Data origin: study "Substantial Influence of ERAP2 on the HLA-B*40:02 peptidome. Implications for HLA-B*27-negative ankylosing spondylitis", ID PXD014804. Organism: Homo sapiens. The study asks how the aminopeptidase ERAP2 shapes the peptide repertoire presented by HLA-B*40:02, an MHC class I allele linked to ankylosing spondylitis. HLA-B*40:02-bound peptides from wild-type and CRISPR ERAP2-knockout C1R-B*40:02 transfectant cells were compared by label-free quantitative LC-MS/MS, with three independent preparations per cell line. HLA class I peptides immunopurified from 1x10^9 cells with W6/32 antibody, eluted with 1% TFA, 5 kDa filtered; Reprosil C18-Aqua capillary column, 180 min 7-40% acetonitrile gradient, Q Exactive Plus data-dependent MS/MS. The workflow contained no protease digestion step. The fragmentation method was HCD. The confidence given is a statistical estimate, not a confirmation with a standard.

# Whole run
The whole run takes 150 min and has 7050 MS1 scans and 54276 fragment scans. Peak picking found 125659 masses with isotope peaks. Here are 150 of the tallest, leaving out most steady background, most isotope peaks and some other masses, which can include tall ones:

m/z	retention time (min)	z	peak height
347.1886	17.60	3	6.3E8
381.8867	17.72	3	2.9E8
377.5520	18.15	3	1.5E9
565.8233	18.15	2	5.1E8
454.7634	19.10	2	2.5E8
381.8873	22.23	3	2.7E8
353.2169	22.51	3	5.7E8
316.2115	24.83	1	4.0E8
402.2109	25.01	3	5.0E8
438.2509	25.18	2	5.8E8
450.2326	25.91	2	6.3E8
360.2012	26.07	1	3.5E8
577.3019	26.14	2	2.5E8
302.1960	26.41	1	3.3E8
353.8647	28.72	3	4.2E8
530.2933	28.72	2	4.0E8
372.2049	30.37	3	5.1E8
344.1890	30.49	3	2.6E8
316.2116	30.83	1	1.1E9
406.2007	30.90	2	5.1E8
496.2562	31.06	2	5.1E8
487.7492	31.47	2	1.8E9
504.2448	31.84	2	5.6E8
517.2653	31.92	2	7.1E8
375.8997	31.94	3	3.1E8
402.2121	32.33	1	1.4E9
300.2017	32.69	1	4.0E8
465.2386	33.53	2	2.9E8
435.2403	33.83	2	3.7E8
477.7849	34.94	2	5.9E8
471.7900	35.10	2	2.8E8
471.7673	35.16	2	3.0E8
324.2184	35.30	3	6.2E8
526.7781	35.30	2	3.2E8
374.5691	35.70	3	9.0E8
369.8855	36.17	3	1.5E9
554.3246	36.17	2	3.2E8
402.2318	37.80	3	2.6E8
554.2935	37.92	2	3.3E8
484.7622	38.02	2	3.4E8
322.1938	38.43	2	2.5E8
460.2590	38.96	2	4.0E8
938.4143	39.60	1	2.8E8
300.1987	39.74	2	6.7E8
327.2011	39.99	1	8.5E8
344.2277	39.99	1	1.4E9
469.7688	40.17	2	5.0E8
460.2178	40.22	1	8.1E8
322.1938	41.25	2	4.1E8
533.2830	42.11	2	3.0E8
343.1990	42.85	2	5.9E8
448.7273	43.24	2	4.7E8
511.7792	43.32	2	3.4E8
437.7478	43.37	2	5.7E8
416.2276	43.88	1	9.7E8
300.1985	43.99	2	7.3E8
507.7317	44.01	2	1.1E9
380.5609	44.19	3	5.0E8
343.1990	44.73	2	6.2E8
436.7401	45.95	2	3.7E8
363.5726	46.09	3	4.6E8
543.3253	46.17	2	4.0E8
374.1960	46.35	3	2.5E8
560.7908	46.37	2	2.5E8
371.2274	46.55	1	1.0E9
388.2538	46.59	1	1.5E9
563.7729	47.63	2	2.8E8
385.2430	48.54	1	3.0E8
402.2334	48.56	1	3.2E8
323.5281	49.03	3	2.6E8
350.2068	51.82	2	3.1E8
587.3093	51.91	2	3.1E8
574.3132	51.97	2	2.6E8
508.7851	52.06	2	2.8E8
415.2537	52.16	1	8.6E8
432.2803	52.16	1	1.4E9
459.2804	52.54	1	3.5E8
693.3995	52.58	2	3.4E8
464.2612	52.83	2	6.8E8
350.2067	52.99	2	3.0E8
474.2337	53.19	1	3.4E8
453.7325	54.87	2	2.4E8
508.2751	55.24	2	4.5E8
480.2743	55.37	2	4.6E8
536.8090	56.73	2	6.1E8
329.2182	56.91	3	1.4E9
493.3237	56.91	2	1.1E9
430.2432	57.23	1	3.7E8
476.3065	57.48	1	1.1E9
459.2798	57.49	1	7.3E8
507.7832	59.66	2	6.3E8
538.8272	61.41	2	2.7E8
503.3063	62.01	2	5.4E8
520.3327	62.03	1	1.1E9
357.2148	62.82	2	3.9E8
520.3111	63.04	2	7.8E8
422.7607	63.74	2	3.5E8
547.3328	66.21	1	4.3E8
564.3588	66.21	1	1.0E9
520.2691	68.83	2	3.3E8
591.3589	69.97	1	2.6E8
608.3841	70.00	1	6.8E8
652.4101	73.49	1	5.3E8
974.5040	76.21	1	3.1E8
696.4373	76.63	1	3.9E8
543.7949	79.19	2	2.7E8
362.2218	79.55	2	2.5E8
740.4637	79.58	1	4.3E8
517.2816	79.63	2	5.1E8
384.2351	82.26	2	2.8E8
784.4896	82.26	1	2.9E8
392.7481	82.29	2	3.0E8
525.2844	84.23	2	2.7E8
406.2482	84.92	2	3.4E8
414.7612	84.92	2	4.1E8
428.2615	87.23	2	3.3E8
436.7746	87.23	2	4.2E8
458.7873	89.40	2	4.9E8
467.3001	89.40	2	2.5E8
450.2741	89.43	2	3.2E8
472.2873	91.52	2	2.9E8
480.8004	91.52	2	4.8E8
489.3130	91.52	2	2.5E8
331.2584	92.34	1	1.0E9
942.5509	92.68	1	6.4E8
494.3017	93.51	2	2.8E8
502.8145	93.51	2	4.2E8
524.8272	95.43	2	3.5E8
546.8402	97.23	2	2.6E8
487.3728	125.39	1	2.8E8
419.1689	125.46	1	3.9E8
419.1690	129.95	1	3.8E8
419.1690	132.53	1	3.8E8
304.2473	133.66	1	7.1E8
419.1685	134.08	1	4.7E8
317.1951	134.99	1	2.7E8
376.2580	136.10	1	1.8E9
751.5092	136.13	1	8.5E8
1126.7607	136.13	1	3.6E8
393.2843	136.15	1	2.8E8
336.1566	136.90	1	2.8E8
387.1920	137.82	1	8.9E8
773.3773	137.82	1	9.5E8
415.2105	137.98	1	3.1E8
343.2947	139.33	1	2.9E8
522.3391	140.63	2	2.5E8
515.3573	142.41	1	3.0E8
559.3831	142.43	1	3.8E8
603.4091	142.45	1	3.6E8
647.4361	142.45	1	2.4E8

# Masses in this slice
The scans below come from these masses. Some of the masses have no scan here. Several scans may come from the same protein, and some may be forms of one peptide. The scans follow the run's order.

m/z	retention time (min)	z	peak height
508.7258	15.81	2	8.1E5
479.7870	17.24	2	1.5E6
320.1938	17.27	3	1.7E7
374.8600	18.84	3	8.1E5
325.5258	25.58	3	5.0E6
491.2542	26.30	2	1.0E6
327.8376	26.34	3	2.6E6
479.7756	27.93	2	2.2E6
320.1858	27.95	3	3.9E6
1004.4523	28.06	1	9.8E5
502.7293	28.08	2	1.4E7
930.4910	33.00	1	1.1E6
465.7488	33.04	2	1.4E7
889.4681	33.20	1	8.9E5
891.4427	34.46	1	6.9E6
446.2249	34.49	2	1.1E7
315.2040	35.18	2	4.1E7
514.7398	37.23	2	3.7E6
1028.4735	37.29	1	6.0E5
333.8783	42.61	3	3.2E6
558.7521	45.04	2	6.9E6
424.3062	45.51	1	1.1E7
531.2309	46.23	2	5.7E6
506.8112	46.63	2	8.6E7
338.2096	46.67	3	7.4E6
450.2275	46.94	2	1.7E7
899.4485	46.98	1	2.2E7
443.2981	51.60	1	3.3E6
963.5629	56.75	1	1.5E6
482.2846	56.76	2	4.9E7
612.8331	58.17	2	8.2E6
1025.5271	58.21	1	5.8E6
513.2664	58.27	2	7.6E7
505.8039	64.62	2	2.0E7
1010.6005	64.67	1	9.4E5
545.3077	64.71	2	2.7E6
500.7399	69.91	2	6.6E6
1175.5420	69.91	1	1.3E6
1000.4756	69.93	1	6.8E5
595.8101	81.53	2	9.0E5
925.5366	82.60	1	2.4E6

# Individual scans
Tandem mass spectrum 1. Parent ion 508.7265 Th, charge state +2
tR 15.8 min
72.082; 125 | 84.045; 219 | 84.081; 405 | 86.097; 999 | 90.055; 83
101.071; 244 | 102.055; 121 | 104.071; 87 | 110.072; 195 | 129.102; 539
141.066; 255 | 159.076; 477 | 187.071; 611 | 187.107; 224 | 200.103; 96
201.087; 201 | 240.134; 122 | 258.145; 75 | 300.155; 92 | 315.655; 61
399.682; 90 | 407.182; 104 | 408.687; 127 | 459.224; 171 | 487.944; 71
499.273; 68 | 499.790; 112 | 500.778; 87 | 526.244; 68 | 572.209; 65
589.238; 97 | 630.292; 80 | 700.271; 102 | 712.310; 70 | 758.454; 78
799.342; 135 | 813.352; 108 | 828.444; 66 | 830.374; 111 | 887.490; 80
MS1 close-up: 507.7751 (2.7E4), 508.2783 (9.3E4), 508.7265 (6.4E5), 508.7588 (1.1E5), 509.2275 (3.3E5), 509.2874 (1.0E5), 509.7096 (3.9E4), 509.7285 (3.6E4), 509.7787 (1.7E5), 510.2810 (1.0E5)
Peptide call: GEIQHM[Oxidation]SQA
Reliability: 99%
Peak labels:
imm(E-H2O): 84.045
imm(L/I): 86.097
y1: 90.055
imm(Q): 101.071
imm(E): 102.055
imm(H): 110.072
a2: 159.076
b2: 187.071
y2-H2O: 200.103
y2-NH3: 201.087
b3: 300.155
y7-NH3²⁺: 407.182
IQHM[Oxidation] internal: 526.244
y5-NH3: 572.209
y5: 589.238
y6-NH3: 700.271
b6: 712.310
b7: 799.342
y7-NH3: 813.352
y7: 830.374

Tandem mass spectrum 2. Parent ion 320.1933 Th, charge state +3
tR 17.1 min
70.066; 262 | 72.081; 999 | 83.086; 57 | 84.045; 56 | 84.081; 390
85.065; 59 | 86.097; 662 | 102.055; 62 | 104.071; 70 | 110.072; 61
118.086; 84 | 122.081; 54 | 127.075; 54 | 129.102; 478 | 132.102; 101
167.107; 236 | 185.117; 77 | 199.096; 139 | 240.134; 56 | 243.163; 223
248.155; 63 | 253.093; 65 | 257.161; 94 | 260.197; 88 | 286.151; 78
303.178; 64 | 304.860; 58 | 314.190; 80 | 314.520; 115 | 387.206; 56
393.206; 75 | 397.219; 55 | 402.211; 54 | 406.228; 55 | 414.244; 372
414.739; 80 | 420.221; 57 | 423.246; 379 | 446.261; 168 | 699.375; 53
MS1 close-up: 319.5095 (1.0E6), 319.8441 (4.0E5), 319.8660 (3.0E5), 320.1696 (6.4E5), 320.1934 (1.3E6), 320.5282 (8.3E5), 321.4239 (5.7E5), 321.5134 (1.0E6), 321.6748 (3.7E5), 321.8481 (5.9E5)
Peptide call: REKVGEKL
Reliability: 99%
Peak labels:
imm(V): 72.081
imm(E-H2O): 84.045
imm(K-NH3): 84.081
imm(L/I): 86.097
imm(E): 102.055
y1: 132.102
b4-H2O²⁺: 248.155
b4²⁺: 257.161
y2: 260.197
b2: 286.151
prec-H2O³⁺: 314.190
prec-NH3³⁺: 314.520
b3-NH3: 397.219
b3: 414.244
y4: 446.261
b6: 699.375

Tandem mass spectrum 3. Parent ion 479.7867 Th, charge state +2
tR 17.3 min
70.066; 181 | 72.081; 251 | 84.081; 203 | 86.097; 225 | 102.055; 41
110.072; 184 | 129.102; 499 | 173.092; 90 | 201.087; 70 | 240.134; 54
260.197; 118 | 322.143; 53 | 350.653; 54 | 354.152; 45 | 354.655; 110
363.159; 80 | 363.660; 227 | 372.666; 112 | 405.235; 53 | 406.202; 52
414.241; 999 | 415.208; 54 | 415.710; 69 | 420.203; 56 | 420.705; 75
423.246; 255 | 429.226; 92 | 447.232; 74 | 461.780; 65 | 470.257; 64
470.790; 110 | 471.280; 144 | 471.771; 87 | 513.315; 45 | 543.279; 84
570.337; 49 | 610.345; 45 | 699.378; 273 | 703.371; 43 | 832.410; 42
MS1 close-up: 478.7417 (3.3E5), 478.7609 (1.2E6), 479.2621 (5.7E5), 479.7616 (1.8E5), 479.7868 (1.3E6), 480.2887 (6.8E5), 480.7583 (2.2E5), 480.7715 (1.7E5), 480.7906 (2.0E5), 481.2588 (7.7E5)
Same neutral mass as scan 2, at another charge and at about the same time. Recurring here: scan 2's b3, b6 and y2.
Peptide call: REKVGEKL
Reliability: 95%
Peak labels:
imm(V): 72.081
imm(K-NH3): 84.081
imm(L/I): 86.097
imm(E): 102.055
y2: 260.197
b7-H2O²⁺: 405.235
b3: 414.241
prec-NH3²⁺: 471.280
b4: 513.315
b5: 570.337
b6: 699.378

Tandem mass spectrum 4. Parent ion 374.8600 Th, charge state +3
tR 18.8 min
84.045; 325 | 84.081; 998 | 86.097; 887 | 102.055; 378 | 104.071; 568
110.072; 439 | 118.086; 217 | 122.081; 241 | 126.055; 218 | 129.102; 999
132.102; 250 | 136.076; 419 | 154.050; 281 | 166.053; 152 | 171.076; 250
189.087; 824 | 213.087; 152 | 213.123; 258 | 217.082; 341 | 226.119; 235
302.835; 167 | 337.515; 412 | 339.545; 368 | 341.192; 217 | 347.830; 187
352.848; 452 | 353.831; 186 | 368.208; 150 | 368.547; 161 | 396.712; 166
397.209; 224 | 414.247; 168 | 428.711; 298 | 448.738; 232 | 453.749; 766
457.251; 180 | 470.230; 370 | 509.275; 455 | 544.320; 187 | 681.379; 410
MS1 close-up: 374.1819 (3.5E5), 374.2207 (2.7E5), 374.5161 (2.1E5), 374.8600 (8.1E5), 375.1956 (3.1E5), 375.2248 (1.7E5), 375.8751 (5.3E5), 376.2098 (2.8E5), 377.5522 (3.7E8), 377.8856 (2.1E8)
Peptide call: SEPQHQQRL
Reliability: 99%
Peak labels:
imm(E-H2O): 84.045
imm(L/I): 86.097
imm(E): 102.055
imm(H): 110.072
y1: 132.102
a2: 189.087
b2: 217.082
y7³⁺: 302.835
y5²⁺: 341.192
y6-NH3²⁺: 396.712
y7²⁺: 453.749
y4: 544.320
y5: 681.379

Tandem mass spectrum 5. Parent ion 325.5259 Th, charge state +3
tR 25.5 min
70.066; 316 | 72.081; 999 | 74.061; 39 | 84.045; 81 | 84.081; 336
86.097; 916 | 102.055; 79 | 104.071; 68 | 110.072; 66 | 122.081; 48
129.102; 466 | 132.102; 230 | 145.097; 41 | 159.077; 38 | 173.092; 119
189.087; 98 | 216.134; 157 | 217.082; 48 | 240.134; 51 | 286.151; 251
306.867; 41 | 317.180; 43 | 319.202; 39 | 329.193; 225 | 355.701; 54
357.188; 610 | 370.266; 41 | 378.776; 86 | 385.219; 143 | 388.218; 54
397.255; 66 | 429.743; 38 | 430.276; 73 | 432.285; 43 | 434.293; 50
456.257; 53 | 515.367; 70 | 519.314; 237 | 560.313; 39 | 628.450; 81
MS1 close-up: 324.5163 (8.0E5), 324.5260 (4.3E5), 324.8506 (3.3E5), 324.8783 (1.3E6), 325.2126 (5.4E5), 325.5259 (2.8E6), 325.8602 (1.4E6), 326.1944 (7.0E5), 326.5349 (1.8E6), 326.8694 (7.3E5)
Peptide call: REAVSKTAL
Reliability: 99%
Peak labels:
imm(V): 72.081
imm(T): 74.061
imm(E-H2O): 84.045
imm(K-NH3): 84.081
imm(L/I): 86.097
imm(E): 102.055
y1: 132.102
TA-CO internal: 145.097
TA internal: 173.092
SK internal: 216.134
b2: 286.151
SKT internal: 317.180
a3: 329.193
b3: 357.188
SKTA internal: 388.218
y4: 432.285
b4: 456.257
y5: 519.314

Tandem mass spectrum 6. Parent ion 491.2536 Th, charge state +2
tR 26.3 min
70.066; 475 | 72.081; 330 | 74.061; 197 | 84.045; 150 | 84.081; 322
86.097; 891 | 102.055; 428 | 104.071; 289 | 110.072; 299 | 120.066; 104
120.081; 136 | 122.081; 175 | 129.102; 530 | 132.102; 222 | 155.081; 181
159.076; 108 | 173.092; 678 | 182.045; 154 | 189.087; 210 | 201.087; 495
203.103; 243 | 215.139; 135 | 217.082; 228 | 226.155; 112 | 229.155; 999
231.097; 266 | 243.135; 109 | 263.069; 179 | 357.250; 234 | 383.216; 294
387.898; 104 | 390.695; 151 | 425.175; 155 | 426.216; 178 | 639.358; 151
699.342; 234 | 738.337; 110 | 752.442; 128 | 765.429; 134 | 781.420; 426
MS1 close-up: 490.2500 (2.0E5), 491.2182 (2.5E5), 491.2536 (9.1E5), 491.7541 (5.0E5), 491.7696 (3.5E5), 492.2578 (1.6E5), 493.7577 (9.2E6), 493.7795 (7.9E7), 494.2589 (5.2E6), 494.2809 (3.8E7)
Peptide call: AEDTAHPKL
Reliability: 90%
Peak labels:
imm(P): 70.066
imm(T): 74.061
imm(E-H2O): 84.045
imm(K-NH3): 84.081
imm(L/I): 86.097
imm(E): 102.055
imm(H): 110.072
y1: 132.102
a2: 173.092
b2: 201.087
y3: 357.250
DTAH internal: 425.175
y7: 781.420

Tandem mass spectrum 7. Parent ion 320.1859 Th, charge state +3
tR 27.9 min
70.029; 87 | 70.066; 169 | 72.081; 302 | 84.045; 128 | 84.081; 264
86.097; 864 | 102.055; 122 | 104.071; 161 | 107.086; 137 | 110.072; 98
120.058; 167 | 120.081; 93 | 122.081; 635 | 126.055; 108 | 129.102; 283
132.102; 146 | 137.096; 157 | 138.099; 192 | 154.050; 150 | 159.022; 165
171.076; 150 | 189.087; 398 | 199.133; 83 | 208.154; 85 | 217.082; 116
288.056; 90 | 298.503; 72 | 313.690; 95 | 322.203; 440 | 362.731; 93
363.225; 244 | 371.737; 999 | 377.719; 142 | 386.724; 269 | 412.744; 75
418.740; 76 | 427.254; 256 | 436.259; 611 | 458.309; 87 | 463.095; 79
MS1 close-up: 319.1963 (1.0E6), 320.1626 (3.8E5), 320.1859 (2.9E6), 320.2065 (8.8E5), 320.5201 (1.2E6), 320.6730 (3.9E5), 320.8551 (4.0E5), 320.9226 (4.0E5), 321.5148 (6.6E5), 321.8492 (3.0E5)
Peptide call: SEQRAIRV
Reliability: 90%
Peak labels:
imm(V): 72.081
imm(E-H2O): 84.045
imm(L/I): 86.097
imm(E): 102.055
a2: 189.087
b2: 217.082
y6-NH3²⁺: 363.225
y6²⁺: 371.737
y7-H2O²⁺: 427.254
y7²⁺: 436.259
y4: 458.309

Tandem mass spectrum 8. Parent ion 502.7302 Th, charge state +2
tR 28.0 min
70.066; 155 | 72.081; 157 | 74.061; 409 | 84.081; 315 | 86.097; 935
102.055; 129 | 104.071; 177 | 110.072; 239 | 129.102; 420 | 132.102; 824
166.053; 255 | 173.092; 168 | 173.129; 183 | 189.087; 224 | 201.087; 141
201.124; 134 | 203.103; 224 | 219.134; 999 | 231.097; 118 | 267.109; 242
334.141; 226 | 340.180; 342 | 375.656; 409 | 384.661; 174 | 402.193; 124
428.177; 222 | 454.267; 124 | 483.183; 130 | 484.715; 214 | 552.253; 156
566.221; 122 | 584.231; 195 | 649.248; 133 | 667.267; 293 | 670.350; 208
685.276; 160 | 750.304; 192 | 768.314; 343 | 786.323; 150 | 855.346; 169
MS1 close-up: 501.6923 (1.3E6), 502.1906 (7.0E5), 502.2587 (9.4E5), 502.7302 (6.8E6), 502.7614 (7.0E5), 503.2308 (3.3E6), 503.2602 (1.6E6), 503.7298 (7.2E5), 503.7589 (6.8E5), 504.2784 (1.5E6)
Peptide call: HESETTTSL
Reliability: 99%
Peak labels:
imm(T): 74.061
imm(L/I): 86.097
imm(E): 102.055
imm(H): 110.072
y1: 132.102
TS internal: 189.087
y2-H2O: 201.124
TT internal: 203.103
y2: 219.134
ET internal: 231.097
b2: 267.109
b6-H2O²⁺: 334.141
b7-H2O²⁺: 384.661
b8-H2O²⁺: 428.177
b4: 483.183
b5-H2O: 566.221
b5: 584.231
b6-H2O: 667.267
b6: 685.276
b7-H2O: 768.314
b7: 786.323
b8-H2O: 855.346

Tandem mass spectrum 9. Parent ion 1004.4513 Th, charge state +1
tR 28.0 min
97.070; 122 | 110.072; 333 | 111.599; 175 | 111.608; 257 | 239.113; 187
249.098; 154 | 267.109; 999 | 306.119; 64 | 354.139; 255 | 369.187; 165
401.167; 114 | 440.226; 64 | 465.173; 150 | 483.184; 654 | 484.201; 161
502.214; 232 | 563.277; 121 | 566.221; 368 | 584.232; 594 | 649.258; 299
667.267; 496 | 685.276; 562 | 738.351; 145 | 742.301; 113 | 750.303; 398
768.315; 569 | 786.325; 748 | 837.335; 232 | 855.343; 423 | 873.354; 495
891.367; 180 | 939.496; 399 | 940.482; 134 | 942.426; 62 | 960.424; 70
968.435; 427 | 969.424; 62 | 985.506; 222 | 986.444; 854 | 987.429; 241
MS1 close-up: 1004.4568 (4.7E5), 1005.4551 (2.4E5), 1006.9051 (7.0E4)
Same neutral mass as scan 8, at another charge and at about the same time. The peaks in common include scan 8's b2, b4, b5, b6 and b7.
Peptide call: HESETTTSL
Reliability: 99%
Peak labels:
imm(H): 110.072
a2: 239.113
b2: 267.109
b3: 354.139
b4-H2O: 465.173
b4: 483.184
b5-H2O: 566.221
b5: 584.232
b6-H2O: 667.267
b6: 685.276
y7: 738.351
b7-H2O: 768.315
b7: 786.325
b8-H2O: 855.343
b8: 873.354
prec-H2O: 986.444
prec-NH3: 987.429

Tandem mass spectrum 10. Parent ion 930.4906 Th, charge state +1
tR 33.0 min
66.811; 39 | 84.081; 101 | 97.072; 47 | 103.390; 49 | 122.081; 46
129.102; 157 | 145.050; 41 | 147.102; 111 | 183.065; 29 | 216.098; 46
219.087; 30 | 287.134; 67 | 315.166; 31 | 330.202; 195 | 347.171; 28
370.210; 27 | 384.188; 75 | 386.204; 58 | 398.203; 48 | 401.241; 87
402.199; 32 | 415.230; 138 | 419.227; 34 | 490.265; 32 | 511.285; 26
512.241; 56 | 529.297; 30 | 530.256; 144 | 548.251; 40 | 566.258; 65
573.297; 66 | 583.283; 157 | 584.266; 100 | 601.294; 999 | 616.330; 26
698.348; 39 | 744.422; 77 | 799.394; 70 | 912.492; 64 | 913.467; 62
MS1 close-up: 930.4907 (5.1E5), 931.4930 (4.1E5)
Peptide call: GEKSQAPTL
Reliability: 99%
Peak labels:
imm(K-NH3): 84.081
SQ internal: 216.098
SQA internal: 287.134
b3: 315.166
y3: 330.202
b4-H2O: 384.188
QAPT internal: 398.203
y4: 401.241
b4: 402.199
KSQA internal: 415.230
y5-H2O: 511.285
y5: 529.297
b5: 530.256
a6: 573.297
b6-H2O: 583.283
b6-NH3: 584.266
b6: 601.294
y6: 616.330
b7: 698.348
y7: 744.422
b8: 799.394
prec-NH3: 913.467

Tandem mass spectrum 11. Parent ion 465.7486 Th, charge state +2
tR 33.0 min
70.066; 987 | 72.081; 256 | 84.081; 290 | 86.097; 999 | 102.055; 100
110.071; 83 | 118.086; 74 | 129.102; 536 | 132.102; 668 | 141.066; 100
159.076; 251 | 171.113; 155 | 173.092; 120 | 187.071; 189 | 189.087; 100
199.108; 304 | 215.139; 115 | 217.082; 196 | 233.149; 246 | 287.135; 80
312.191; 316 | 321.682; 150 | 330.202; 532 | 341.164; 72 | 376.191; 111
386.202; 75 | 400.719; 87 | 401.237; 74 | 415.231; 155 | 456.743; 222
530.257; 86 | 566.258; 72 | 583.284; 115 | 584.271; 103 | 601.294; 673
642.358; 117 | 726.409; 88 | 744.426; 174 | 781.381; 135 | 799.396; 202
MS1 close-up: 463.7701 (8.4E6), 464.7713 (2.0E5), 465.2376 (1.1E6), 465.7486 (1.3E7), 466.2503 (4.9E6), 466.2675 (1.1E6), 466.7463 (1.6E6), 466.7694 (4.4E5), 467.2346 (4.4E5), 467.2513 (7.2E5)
Same neutral mass as scan 10, at another charge and at about the same time. Recurring here: that scan's b5, b6, b8, y3, y4 and y7.
Peptide call: GEKSQAPTL
Reliability: 99%
Peak labels:
imm(P): 70.066
imm(K-NH3): 84.081
imm(L/I): 86.097
imm(E): 102.055
y1: 132.102
a2: 159.076
PT-CO internal: 171.113
b2: 187.071
PT internal: 199.108
y2-H2O: 215.139
y2: 233.149
SQA internal: 287.135
y3-H2O: 312.191
y3: 330.202
b7-NH3²⁺: 341.164
y4: 401.237
KSQA internal: 415.231
prec-H2O²⁺: 456.743
b5: 530.257
b6-H2O: 583.284
b6-NH3: 584.271
b6: 601.294
y7-H2O: 726.409
y7: 744.426
b8-H2O: 781.381
b8: 799.396

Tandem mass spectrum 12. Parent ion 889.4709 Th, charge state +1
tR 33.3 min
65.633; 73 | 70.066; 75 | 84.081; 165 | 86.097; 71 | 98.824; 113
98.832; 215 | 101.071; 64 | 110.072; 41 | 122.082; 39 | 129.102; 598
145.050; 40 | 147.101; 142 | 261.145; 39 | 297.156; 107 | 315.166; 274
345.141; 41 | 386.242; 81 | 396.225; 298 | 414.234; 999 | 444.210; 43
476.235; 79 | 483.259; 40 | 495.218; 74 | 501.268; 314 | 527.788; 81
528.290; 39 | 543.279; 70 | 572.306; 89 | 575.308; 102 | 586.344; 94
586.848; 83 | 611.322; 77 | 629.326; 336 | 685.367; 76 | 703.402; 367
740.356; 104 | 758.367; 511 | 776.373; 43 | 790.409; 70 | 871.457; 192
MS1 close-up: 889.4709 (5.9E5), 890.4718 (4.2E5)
Peptide call: GEKVSQEL
Reliability: 90%
Peak labels:
imm(K-NH3): 84.081
imm(L/I): 86.097
imm(Q): 101.071
y2: 261.145
b3: 315.166
SQE internal: 345.141
a4: 386.242
b4-H2O: 396.225
b4: 414.234
VSQE internal: 444.210
y4: 476.235
b5-H2O: 483.259
b5: 501.268
y5: 575.308
b6-H2O: 611.322
b6: 629.326
y6: 703.402
b7-H2O: 740.356
b7: 758.367
prec-H2O: 871.457

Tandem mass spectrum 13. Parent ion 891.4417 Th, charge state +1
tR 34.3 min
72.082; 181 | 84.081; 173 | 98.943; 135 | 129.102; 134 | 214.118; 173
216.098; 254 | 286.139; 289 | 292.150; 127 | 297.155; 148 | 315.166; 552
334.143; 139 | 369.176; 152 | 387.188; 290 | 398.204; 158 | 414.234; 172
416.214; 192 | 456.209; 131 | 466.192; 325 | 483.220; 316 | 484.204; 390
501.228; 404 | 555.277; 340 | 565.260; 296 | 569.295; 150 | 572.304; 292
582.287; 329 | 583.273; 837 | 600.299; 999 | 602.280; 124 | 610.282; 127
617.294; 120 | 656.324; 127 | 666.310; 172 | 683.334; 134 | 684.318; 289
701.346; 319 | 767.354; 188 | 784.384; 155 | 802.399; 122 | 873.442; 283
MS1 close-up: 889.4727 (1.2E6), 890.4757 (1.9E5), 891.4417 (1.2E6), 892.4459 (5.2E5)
Peptide call: GEVTNVTTA
Reliability: 99%
Peak labels:
imm(V): 72.082
NV internal: 214.118
TN internal: 216.098
b3: 286.139
y3: 292.150
VTN-H2O internal: 297.155
VTN internal: 315.166
b4-H2O: 369.176
b4: 387.188
VTNV internal: 414.234
TNVT internal: 416.214
b5-H2O: 483.220
b5-NH3: 484.204
b5: 501.228
a6: 572.304
b6-H2O: 582.287
b6-NH3: 583.273
b6: 600.299
b7-H2O: 683.334
b7-NH3: 684.318
b7: 701.346
b8-H2O: 784.384
b8: 802.399

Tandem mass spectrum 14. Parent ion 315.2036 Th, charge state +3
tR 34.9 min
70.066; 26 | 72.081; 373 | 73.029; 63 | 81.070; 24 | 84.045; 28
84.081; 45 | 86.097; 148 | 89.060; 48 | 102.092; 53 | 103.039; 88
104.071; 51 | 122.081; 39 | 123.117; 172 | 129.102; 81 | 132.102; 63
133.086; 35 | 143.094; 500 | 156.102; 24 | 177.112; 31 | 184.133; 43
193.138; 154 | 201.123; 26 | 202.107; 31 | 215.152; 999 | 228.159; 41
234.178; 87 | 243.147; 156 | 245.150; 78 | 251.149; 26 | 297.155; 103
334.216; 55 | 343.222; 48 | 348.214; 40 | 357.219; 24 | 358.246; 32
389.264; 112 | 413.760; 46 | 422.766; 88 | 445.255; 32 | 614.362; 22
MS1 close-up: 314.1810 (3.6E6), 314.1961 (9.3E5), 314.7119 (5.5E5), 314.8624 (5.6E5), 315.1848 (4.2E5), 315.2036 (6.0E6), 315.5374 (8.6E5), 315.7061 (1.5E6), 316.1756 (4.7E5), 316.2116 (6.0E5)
Peptide call: VETRKVVL
Reliability: 65%
Alternatives: VTREVKVL (prob. 25%)
Peak labels under the best match:
imm(V): 72.081
imm(E-H2O): 84.045
imm(K-NH3): 84.081
imm(L/I): 86.097
y1: 132.102
a2: 201.123
b6-H2O²⁺: 348.214
b6²⁺: 357.219
y6²⁺: 358.246
y7-H2O²⁺: 413.760
y7²⁺: 422.766
b5: 614.362

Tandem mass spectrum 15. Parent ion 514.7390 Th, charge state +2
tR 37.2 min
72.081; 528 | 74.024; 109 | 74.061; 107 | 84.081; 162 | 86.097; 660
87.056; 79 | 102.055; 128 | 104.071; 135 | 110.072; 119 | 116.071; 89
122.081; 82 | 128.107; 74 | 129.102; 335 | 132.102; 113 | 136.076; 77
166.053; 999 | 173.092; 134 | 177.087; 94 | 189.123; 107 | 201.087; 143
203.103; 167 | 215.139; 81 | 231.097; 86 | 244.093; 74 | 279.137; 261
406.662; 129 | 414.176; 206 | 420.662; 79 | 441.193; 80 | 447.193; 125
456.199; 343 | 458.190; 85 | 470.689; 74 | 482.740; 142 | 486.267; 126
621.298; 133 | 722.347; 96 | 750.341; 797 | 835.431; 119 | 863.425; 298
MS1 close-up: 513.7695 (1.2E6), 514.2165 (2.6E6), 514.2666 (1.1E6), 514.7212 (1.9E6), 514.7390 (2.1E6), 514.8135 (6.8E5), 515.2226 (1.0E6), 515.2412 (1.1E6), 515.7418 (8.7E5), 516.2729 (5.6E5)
Peptide call: REYTAEIM[Oxidation]
Reliability: 85%
Alternatives: anything else (prob. 15%)
Peak labels:
imm(T): 74.061
imm(L/I): 86.097
imm(E): 102.055
imm(Y): 136.076
y1: 166.053
TA internal: 173.092
AE internal: 201.087
y2-CH4SO: 215.139
y2: 279.137
prec-CH4SO²⁺: 482.740
b5: 621.298
a6: 722.347
b6: 750.341
a7: 835.431
b7: 863.425

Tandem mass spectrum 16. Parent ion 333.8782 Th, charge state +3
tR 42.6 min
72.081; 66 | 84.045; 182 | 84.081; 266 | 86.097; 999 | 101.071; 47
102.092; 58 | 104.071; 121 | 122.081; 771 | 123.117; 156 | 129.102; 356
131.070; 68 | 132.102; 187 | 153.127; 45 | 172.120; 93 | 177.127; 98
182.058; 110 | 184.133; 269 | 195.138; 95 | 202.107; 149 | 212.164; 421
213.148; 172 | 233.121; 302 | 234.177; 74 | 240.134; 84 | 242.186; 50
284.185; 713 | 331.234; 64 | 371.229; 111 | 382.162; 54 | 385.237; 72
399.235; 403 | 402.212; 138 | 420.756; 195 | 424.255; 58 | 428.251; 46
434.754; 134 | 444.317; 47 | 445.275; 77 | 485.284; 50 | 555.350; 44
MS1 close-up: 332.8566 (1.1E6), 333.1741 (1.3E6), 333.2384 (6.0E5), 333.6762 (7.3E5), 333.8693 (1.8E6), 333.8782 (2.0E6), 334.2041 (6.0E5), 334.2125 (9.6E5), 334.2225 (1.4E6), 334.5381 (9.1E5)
Peptide call: KEIGQLKAI
Reliability: 99%
Peak labels:
imm(E-H2O): 84.045
imm(K-NH3): 84.081
imm(L/I): 86.097
imm(Q): 101.071
y1: 132.102
b2-H2O: 240.134
y3: 331.234
b3: 371.229
b4: 428.251
y4: 444.317
y5-NH3: 555.350

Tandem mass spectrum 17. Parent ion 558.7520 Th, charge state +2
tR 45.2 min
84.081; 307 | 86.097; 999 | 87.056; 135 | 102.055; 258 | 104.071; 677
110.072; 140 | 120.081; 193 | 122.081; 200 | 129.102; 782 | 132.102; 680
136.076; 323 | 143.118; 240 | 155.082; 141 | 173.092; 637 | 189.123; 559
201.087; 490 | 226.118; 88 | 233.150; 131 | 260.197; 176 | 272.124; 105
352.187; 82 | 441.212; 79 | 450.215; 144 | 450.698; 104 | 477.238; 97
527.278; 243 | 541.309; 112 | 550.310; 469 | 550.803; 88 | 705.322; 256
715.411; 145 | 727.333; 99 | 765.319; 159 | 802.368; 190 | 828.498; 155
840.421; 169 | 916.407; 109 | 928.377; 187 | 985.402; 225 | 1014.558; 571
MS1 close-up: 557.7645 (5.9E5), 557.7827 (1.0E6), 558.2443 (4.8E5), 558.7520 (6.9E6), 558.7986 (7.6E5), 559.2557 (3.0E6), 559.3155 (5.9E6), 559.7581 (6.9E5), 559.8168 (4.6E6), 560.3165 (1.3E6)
Peptide call: AENPHSEYGL
Reliability: 99%
Peak labels:
imm(L/I): 86.097
imm(N): 87.056
imm(E): 102.055
imm(H): 110.072
y1: 132.102
imm(Y): 136.076
a2: 173.092
y2: 189.123
b2: 201.087
y3: 352.187
y6: 705.322
b7: 765.319
y7: 802.368
y8: 916.407
b8: 928.377
b9: 985.402

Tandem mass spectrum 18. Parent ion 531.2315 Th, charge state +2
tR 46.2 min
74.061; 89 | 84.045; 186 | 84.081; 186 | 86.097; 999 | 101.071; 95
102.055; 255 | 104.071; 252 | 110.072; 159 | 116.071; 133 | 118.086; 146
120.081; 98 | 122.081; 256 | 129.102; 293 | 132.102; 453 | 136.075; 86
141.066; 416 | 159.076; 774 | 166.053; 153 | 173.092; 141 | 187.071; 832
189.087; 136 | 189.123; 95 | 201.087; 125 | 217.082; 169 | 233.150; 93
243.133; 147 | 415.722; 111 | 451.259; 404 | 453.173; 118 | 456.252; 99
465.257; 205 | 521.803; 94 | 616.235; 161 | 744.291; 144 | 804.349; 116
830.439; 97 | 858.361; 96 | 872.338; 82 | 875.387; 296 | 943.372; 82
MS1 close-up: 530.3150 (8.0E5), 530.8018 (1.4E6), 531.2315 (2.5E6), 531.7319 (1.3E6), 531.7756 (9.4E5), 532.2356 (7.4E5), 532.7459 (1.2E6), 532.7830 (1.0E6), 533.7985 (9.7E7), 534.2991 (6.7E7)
Peptide call: GEADEHYQL
Reliability: 90%
Peak labels:
imm(E-H2O): 84.045
imm(L/I): 86.097
imm(Q): 101.071
imm(E): 102.055
imm(H): 110.072
y1: 132.102
imm(Y): 136.075
a2: 159.076
EA-CO internal: 173.092
b2: 187.071
EA internal: 201.087
y2-NH3: 243.133
ADEH internal: 453.173
y6: 804.349
y7-NH3: 858.361
y7: 875.387

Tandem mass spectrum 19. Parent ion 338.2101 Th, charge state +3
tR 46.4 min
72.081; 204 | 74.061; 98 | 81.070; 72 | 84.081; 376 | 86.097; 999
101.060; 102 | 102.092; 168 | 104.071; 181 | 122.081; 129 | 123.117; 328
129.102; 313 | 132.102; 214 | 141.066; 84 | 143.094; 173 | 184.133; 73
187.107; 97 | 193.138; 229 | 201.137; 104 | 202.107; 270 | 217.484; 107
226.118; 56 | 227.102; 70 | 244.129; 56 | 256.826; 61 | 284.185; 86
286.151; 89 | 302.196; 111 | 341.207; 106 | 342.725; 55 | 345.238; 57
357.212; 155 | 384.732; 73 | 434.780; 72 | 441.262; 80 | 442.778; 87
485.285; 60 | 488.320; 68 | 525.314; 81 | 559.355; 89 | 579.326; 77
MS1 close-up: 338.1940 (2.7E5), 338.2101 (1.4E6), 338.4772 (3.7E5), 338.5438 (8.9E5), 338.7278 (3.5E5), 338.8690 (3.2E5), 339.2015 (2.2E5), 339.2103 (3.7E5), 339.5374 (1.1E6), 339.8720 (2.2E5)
Peptide call: KDIPARVTL
Reliability: 99%
Peak labels:
imm(V): 72.081
imm(T): 74.061
imm(K-NH3): 84.081
imm(L/I): 86.097
y1: 132.102
b2-H2O: 226.118
b2-NH3: 227.102
b2: 244.129
b6²⁺: 341.207
b3: 357.212
b8²⁺: 441.262
y4: 488.320
PARVT internal: 525.314
y5: 559.355

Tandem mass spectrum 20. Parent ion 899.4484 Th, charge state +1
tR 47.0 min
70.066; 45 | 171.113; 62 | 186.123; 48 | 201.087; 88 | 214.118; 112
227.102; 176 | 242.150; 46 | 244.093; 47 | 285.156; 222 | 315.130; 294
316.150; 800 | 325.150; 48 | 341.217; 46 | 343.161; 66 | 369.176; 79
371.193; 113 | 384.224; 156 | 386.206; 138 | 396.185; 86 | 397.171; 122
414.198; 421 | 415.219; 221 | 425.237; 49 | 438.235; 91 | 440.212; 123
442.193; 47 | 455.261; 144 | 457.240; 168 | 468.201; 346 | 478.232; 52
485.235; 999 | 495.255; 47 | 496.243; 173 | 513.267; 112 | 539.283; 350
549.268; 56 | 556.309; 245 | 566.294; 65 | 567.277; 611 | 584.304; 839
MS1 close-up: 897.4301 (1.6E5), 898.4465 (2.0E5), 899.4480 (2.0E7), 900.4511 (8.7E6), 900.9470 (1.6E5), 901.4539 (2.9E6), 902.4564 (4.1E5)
Peptide call: AENVAVPEA
Reliability: 99%
Peak labels:
imm(P): 70.066
VA internal: 171.113
NV-CO internal: 186.123
b2: 201.087
NV internal: 214.118
PE internal: 227.102
EN internal: 244.093
NVA internal: 285.156
b3: 315.130
y3: 316.150
ENV-H2O internal: 325.150
ENV internal: 343.161
NVAV internal: 384.224
a4: 386.206
b4-H2O: 396.185
b4-NH3: 397.171
b4: 414.198
y4: 415.219
a5: 457.240
b5: 485.235
a6: 556.309
b6-H2O: 566.294
b6-NH3: 567.277
b6: 584.304

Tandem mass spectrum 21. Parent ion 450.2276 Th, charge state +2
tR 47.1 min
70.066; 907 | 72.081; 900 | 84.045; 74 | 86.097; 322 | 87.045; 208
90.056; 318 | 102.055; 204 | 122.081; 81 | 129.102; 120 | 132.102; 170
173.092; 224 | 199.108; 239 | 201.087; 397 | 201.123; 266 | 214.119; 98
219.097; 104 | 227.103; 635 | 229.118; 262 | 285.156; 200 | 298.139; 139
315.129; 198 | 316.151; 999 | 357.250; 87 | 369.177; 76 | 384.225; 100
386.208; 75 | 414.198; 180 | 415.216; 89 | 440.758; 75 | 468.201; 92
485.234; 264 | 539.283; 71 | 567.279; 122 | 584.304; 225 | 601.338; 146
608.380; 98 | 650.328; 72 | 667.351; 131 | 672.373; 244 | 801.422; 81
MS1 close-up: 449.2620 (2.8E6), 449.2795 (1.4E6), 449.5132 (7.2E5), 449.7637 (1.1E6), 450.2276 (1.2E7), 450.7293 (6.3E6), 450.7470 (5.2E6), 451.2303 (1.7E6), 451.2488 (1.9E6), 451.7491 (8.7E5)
Same neutral mass as scan 20, in a different charge state and at about the same time. Recurring here: scan 20's b2, b3, b4, b5, b6, y3 and y4.
Peptide call: AENVAVPEA
Reliability: 99%
Peak labels:
imm(P): 70.066
imm(V): 72.081
imm(E-H2O): 84.045
y1: 90.056
imm(E): 102.055
a2: 173.092
PE-CO internal: 199.108
b2: 201.087
NV internal: 214.119
y2: 219.097
PE internal: 227.103
NVA internal: 285.156
y3-H2O: 298.139
b3: 315.129
y3: 316.151
NVAV internal: 384.225
b4: 414.198
y4: 415.216
b5: 485.234
b6-NH3: 567.279
b6: 584.304

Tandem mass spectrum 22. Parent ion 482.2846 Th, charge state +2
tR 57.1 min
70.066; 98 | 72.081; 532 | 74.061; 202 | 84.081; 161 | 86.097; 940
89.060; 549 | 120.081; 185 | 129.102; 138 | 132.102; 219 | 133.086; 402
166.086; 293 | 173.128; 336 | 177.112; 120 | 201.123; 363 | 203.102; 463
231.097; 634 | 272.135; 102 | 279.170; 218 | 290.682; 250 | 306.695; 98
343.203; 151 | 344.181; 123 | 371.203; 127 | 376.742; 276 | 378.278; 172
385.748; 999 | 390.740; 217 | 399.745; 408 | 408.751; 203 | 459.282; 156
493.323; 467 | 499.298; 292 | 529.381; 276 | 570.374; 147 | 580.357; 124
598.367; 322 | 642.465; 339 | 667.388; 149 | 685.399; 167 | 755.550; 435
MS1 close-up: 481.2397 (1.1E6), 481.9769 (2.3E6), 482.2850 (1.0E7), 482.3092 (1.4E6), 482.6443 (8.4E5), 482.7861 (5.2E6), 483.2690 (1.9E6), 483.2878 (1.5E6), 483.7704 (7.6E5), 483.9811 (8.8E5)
Peptide call: RDVKVSLF
Reliability: 95%
Peak labels:
imm(V): 72.081
imm(K-NH3): 84.081
imm(L/I): 86.097
imm(F): 120.081
y1: 166.086
b2: 272.135
y2: 279.170
b5-H2O²⁺: 290.682
b6²⁺: 343.203
b3: 371.203
b7-H2O²⁺: 390.740
b7²⁺: 399.745
b4: 499.298
a5: 570.374
b5-H2O: 580.357
b5: 598.367
b6-H2O: 667.388
b6: 685.399

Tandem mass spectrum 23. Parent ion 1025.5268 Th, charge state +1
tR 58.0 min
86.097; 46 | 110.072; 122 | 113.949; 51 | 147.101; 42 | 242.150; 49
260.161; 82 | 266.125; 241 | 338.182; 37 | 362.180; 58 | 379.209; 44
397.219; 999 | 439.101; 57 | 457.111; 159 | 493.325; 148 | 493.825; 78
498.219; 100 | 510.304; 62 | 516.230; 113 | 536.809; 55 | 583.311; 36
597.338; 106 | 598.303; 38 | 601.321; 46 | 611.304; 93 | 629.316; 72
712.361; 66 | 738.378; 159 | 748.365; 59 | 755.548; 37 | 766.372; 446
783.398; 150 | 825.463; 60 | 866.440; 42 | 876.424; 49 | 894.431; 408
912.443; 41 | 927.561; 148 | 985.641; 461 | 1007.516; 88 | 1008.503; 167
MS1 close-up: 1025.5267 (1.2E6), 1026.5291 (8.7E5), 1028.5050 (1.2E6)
Peptide call: AEIDSIHQL
Reliability: 99%
Peak labels:
imm(L/I): 86.097
imm(H): 110.072
y2-H2O: 242.150
y2: 260.161
HQ internal: 266.125
SIH internal: 338.182
y3-H2O: 379.209
y3: 397.219
b5-H2O: 498.219
y4: 510.304
b5: 516.230
y5: 597.338
a6: 601.321
b6-H2O: 611.304
b6: 629.316
y6: 712.361
a7: 738.378
b7-H2O: 748.365
b7: 766.372
a8: 866.440
b8-H2O: 876.424
b8: 894.431
prec-H2O: 1007.516
prec-NH3: 1008.503

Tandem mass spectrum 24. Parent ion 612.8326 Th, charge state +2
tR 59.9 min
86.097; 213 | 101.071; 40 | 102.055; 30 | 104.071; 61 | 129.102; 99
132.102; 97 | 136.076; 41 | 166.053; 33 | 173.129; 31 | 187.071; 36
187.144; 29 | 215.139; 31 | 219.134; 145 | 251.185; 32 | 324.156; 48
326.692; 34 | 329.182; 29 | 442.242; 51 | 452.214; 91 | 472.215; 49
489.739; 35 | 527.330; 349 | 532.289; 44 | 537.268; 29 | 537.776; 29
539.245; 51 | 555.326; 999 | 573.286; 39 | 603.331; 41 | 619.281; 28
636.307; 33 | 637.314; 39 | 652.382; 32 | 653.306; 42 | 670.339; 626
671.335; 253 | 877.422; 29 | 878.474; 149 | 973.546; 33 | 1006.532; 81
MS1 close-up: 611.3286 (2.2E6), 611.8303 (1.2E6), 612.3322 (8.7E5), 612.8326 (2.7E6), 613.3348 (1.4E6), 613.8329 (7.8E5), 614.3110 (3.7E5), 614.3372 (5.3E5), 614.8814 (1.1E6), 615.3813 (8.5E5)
Peptide call: REVGIPPEQSL
Reliability: 99%
Peak labels:
imm(L/I): 86.097
imm(Q): 101.071
imm(E): 102.055
y1: 132.102
y2: 219.134
PPE internal: 324.156
b6²⁺: 326.692
y3-H2O: 329.182
b4: 442.242
PPEQ internal: 452.214
a5: 527.330
PPEQS internal: 539.245
b5: 555.326
y5: 573.286
b6: 652.382
y6: 670.339
b8: 878.474
b9: 1006.532

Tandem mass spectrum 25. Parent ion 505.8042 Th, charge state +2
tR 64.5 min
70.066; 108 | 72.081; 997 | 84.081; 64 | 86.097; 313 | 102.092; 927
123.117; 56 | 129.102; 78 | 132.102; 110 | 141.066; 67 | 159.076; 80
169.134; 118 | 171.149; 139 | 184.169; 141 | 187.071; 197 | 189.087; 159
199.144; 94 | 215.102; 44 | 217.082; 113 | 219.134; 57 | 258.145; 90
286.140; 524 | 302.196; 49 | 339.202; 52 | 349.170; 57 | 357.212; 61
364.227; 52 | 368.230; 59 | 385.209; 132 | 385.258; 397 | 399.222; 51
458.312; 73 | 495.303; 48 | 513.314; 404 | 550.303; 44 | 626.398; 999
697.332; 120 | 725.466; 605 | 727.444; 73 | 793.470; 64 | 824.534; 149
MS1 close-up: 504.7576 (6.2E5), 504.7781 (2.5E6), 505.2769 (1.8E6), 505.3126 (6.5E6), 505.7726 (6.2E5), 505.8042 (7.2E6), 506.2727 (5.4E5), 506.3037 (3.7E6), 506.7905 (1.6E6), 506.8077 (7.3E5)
Peptide call: ADVVLQPRL
Reliability: 99%
Peak labels:
imm(P): 70.066
imm(V): 72.081
imm(L/I): 86.097
y1: 132.102
a2: 159.076
VV-CO internal: 171.149
b2: 187.071
VV internal: 199.144
DV internal: 215.102
a3: 258.145
b3: 286.140
LQP internal: 339.202
a4: 357.212
y3-NH3: 368.230
b4: 385.209
y3: 385.258
y4-H2O: 495.303
y4: 513.314
y5: 626.398
y6: 725.466
y7: 824.534

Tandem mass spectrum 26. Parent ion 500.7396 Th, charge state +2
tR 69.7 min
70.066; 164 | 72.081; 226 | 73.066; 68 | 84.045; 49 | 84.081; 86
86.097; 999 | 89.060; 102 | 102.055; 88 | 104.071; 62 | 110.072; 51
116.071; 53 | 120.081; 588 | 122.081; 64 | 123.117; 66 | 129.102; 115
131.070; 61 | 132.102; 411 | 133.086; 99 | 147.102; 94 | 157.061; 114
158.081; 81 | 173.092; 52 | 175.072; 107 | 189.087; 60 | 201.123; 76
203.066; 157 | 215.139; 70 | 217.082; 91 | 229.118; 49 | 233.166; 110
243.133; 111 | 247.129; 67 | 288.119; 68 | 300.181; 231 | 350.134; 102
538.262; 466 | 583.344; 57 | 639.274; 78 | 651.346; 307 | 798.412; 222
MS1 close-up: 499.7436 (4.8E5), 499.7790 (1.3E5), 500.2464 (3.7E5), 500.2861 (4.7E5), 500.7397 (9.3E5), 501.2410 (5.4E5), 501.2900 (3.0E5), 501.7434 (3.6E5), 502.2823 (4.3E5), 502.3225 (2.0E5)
Peptide call: SDFITRDF
Reliability: 90%
Peak labels:
imm(L/I): 86.097
imm(F): 120.081
a2: 175.072
b2: 203.066
IT internal: 215.139
b3: 350.134
y4: 538.262
y5: 651.346
y6: 798.412

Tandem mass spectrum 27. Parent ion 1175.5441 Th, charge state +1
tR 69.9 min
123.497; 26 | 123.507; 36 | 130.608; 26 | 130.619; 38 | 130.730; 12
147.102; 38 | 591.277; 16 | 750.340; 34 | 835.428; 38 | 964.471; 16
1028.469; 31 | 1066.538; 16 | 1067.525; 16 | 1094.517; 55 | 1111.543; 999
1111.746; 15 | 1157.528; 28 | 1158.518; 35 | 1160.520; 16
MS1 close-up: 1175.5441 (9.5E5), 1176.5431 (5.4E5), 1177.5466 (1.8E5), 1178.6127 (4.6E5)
Peptide call: REYTAEIM[Oxidation]F
Reliability: 60%
Alternatives: anything else (prob. 40%)
Peak labels:
b6: 750.340
prec-CH4SO: 1111.543
prec-H2O: 1157.528
prec-NH3: 1158.518

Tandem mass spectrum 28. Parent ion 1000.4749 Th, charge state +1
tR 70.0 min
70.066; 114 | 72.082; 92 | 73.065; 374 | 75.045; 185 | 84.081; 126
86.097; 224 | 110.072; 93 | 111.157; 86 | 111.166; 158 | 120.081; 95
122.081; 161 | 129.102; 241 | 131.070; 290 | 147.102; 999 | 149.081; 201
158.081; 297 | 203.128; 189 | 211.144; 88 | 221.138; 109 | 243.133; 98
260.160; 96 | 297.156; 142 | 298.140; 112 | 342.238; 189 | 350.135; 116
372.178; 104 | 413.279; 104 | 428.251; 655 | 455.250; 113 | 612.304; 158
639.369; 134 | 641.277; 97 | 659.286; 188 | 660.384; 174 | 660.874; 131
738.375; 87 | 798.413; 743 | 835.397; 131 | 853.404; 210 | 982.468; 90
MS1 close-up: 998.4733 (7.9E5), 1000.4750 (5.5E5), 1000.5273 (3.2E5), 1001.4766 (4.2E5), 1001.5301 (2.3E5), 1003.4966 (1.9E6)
Peptide call: SDFITRDF
Reliability: 90%
Peak labels:
imm(L/I): 86.097
imm(F): 120.081
b3: 350.135
y6: 798.413
b7: 835.397
prec-H2O: 982.468

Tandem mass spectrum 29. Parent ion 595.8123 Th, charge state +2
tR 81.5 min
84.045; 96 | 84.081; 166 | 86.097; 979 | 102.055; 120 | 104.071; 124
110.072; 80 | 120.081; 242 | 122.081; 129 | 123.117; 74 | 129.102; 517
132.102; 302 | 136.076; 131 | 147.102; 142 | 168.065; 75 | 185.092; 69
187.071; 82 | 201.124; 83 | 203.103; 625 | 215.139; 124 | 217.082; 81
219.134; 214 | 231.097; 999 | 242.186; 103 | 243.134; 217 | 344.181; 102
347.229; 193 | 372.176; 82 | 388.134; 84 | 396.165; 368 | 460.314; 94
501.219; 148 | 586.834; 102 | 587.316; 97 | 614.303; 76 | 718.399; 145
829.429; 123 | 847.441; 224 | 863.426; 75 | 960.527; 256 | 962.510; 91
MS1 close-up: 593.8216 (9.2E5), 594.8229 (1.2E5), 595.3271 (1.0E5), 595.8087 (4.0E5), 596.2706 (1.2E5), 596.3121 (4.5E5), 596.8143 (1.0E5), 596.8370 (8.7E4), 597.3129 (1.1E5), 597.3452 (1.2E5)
Peptide call: TEIEEELKSL
Reliability: 99%
Peak labels:
imm(E-H2O): 84.045
imm(K-NH3): 84.081
imm(L/I): 86.097
imm(E): 102.055
y1: 132.102
y2-H2O: 201.124
a2: 203.103
EI-CO internal: 215.139
y2: 219.134
b2: 231.097
LK internal: 242.186
EI internal: 243.134
b3: 344.181
y3: 347.229
EIE internal: 372.176
EEE internal: 388.134
y4: 460.314
EIEE internal: 501.219
y6: 718.399
y7-H2O: 829.429
y7: 847.441
y8: 960.527

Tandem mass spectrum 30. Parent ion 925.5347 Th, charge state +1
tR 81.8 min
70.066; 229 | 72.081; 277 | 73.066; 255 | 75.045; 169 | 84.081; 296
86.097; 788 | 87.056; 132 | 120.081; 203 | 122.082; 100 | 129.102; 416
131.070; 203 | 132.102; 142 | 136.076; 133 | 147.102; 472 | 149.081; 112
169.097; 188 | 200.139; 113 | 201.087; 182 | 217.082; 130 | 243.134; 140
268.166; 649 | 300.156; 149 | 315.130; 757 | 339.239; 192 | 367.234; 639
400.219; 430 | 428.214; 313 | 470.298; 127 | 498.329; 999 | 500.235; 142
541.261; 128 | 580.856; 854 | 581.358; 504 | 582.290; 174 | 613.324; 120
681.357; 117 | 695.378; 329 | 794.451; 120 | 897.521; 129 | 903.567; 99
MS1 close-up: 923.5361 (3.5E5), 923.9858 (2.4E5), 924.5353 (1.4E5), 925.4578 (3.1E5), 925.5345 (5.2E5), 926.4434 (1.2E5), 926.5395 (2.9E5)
Peptide call: AENIPAVVI
Reliability: 99%
Peak labels:
imm(P): 70.066
imm(V): 72.081
imm(L/I): 86.097
imm(N): 87.056
y1: 132.102
b2: 201.087
PAV internal: 268.166
b3: 315.130
PAVV internal: 367.234
a4: 400.219
b4: 428.214
y5: 498.329
b7: 695.378

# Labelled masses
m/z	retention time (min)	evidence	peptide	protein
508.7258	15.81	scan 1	GEIQHM[Oxidation]SQA	CIZ1
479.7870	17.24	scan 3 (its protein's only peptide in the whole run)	REKVGEKL	ATG101 (rests on one peptide)
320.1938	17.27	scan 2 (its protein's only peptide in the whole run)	REKVGEKL	ATG101 (rests on one peptide)
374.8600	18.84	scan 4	SEPQHQQRL	CIZ1
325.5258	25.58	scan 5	REAVSKTAL	REST
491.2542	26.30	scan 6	AEDTAHPKL	TRIM4
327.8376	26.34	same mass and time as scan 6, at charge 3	AEDTAHPKL	TRIM4
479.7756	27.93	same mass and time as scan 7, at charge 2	SEQRAIRV	STX18
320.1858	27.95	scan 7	SEQRAIRV	STX18
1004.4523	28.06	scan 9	HESETTTSL	SSBP1
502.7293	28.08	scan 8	HESETTTSL	SSBP1
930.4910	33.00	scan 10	GEKSQAPTL	TRIM4
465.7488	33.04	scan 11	GEKSQAPTL	TRIM4
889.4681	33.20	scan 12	GEKVSQEL	BCL2L13
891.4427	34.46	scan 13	GEVTNVTTA	NRBP1
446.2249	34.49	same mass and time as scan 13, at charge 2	GEVTNVTTA	NRBP1
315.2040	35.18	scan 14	VETRKVVL (uncertain)	NRBP1, if the peptide is right
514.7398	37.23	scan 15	REYTAEIM[Oxidation]	ACTR3
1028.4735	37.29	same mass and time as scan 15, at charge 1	REYTAEIM[Oxidation]	ACTR3
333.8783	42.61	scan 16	KEIGQLKAI	VPS41
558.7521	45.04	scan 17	AENPHSEYGL	DPY30
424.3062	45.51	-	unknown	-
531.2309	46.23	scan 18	GEADEHYQL	KMT2A
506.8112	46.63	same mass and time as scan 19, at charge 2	KDIPARVTL	EIF3B
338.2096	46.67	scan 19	KDIPARVTL	EIF3B
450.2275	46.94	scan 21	AENVAVPEA	EIF3B
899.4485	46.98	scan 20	AENVAVPEA	EIF3B
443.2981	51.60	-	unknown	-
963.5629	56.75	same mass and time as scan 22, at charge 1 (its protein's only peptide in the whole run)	RDVKVSLF	TMEM14A (rests on one peptide)
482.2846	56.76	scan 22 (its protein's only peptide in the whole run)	RDVKVSLF	TMEM14A (rests on one peptide)
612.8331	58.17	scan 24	REVGIPPEQSL	ACTR3 (or a close relative)
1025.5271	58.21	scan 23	AEIDSIHQL	STX18
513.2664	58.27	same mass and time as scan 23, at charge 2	AEIDSIHQL	STX18
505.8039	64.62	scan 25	ADVVLQPRL	PMPCA
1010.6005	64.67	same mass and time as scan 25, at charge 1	ADVVLQPRL	PMPCA
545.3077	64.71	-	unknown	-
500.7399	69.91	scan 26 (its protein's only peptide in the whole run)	SDFITRDF	CDC123 (rests on one peptide)
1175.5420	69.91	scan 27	REYTAEIM[Oxidation]F (uncertain)	ACTR3, if the peptide is right
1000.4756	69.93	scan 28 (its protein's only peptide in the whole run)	SDFITRDF	CDC123 (rests on one peptide)
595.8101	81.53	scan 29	TEIEEELKSL	BCL2L13
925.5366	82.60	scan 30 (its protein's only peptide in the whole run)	AENIPAVVI	SLC30A1 (rests on one peptide)

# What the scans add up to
- Scans 1 and 4: 2 peptides of Cip1-interacting zinc finger protein (CIZ1, Q9ULV3). These scans cover residues 613-630 of its 898 residues.
- Scans 6, 10 and 11: 2 peptides of E3 ubiquitin-protein ligase TRIM4 (TRIM4, Q9C037). These scans cover residues 254-262 and 312-320 of its 500 residues.
- Scans 7 and 23: 2 peptides of Syntaxin-18 (STX18, Q9P2W9). These scans cover residues 150-157 and 279-287 of its 335 residues.
- Scans 12 and 29: 2 peptides of Bcl-2-like protein 13 (BCL2L13, Q9BXK5). These scans cover residues 61-70 and 108-115 of its 485 residues.
- Scans 15 and 24: 2 peptides of Actin-related protein 3 (ACTR3, P61158). These scans cover residues 123-130 and 211-221 of its 418 residues. 1 of the peptides could also come from a close relative. Scan 27 may belong here too.
- Scans 19, 20 and 21: 2 peptides of Eukaryotic translation initiation factor 3 subunit B (EIF3B, P55884). These scans cover residues 4-12 and 487-495 of its 814 residues.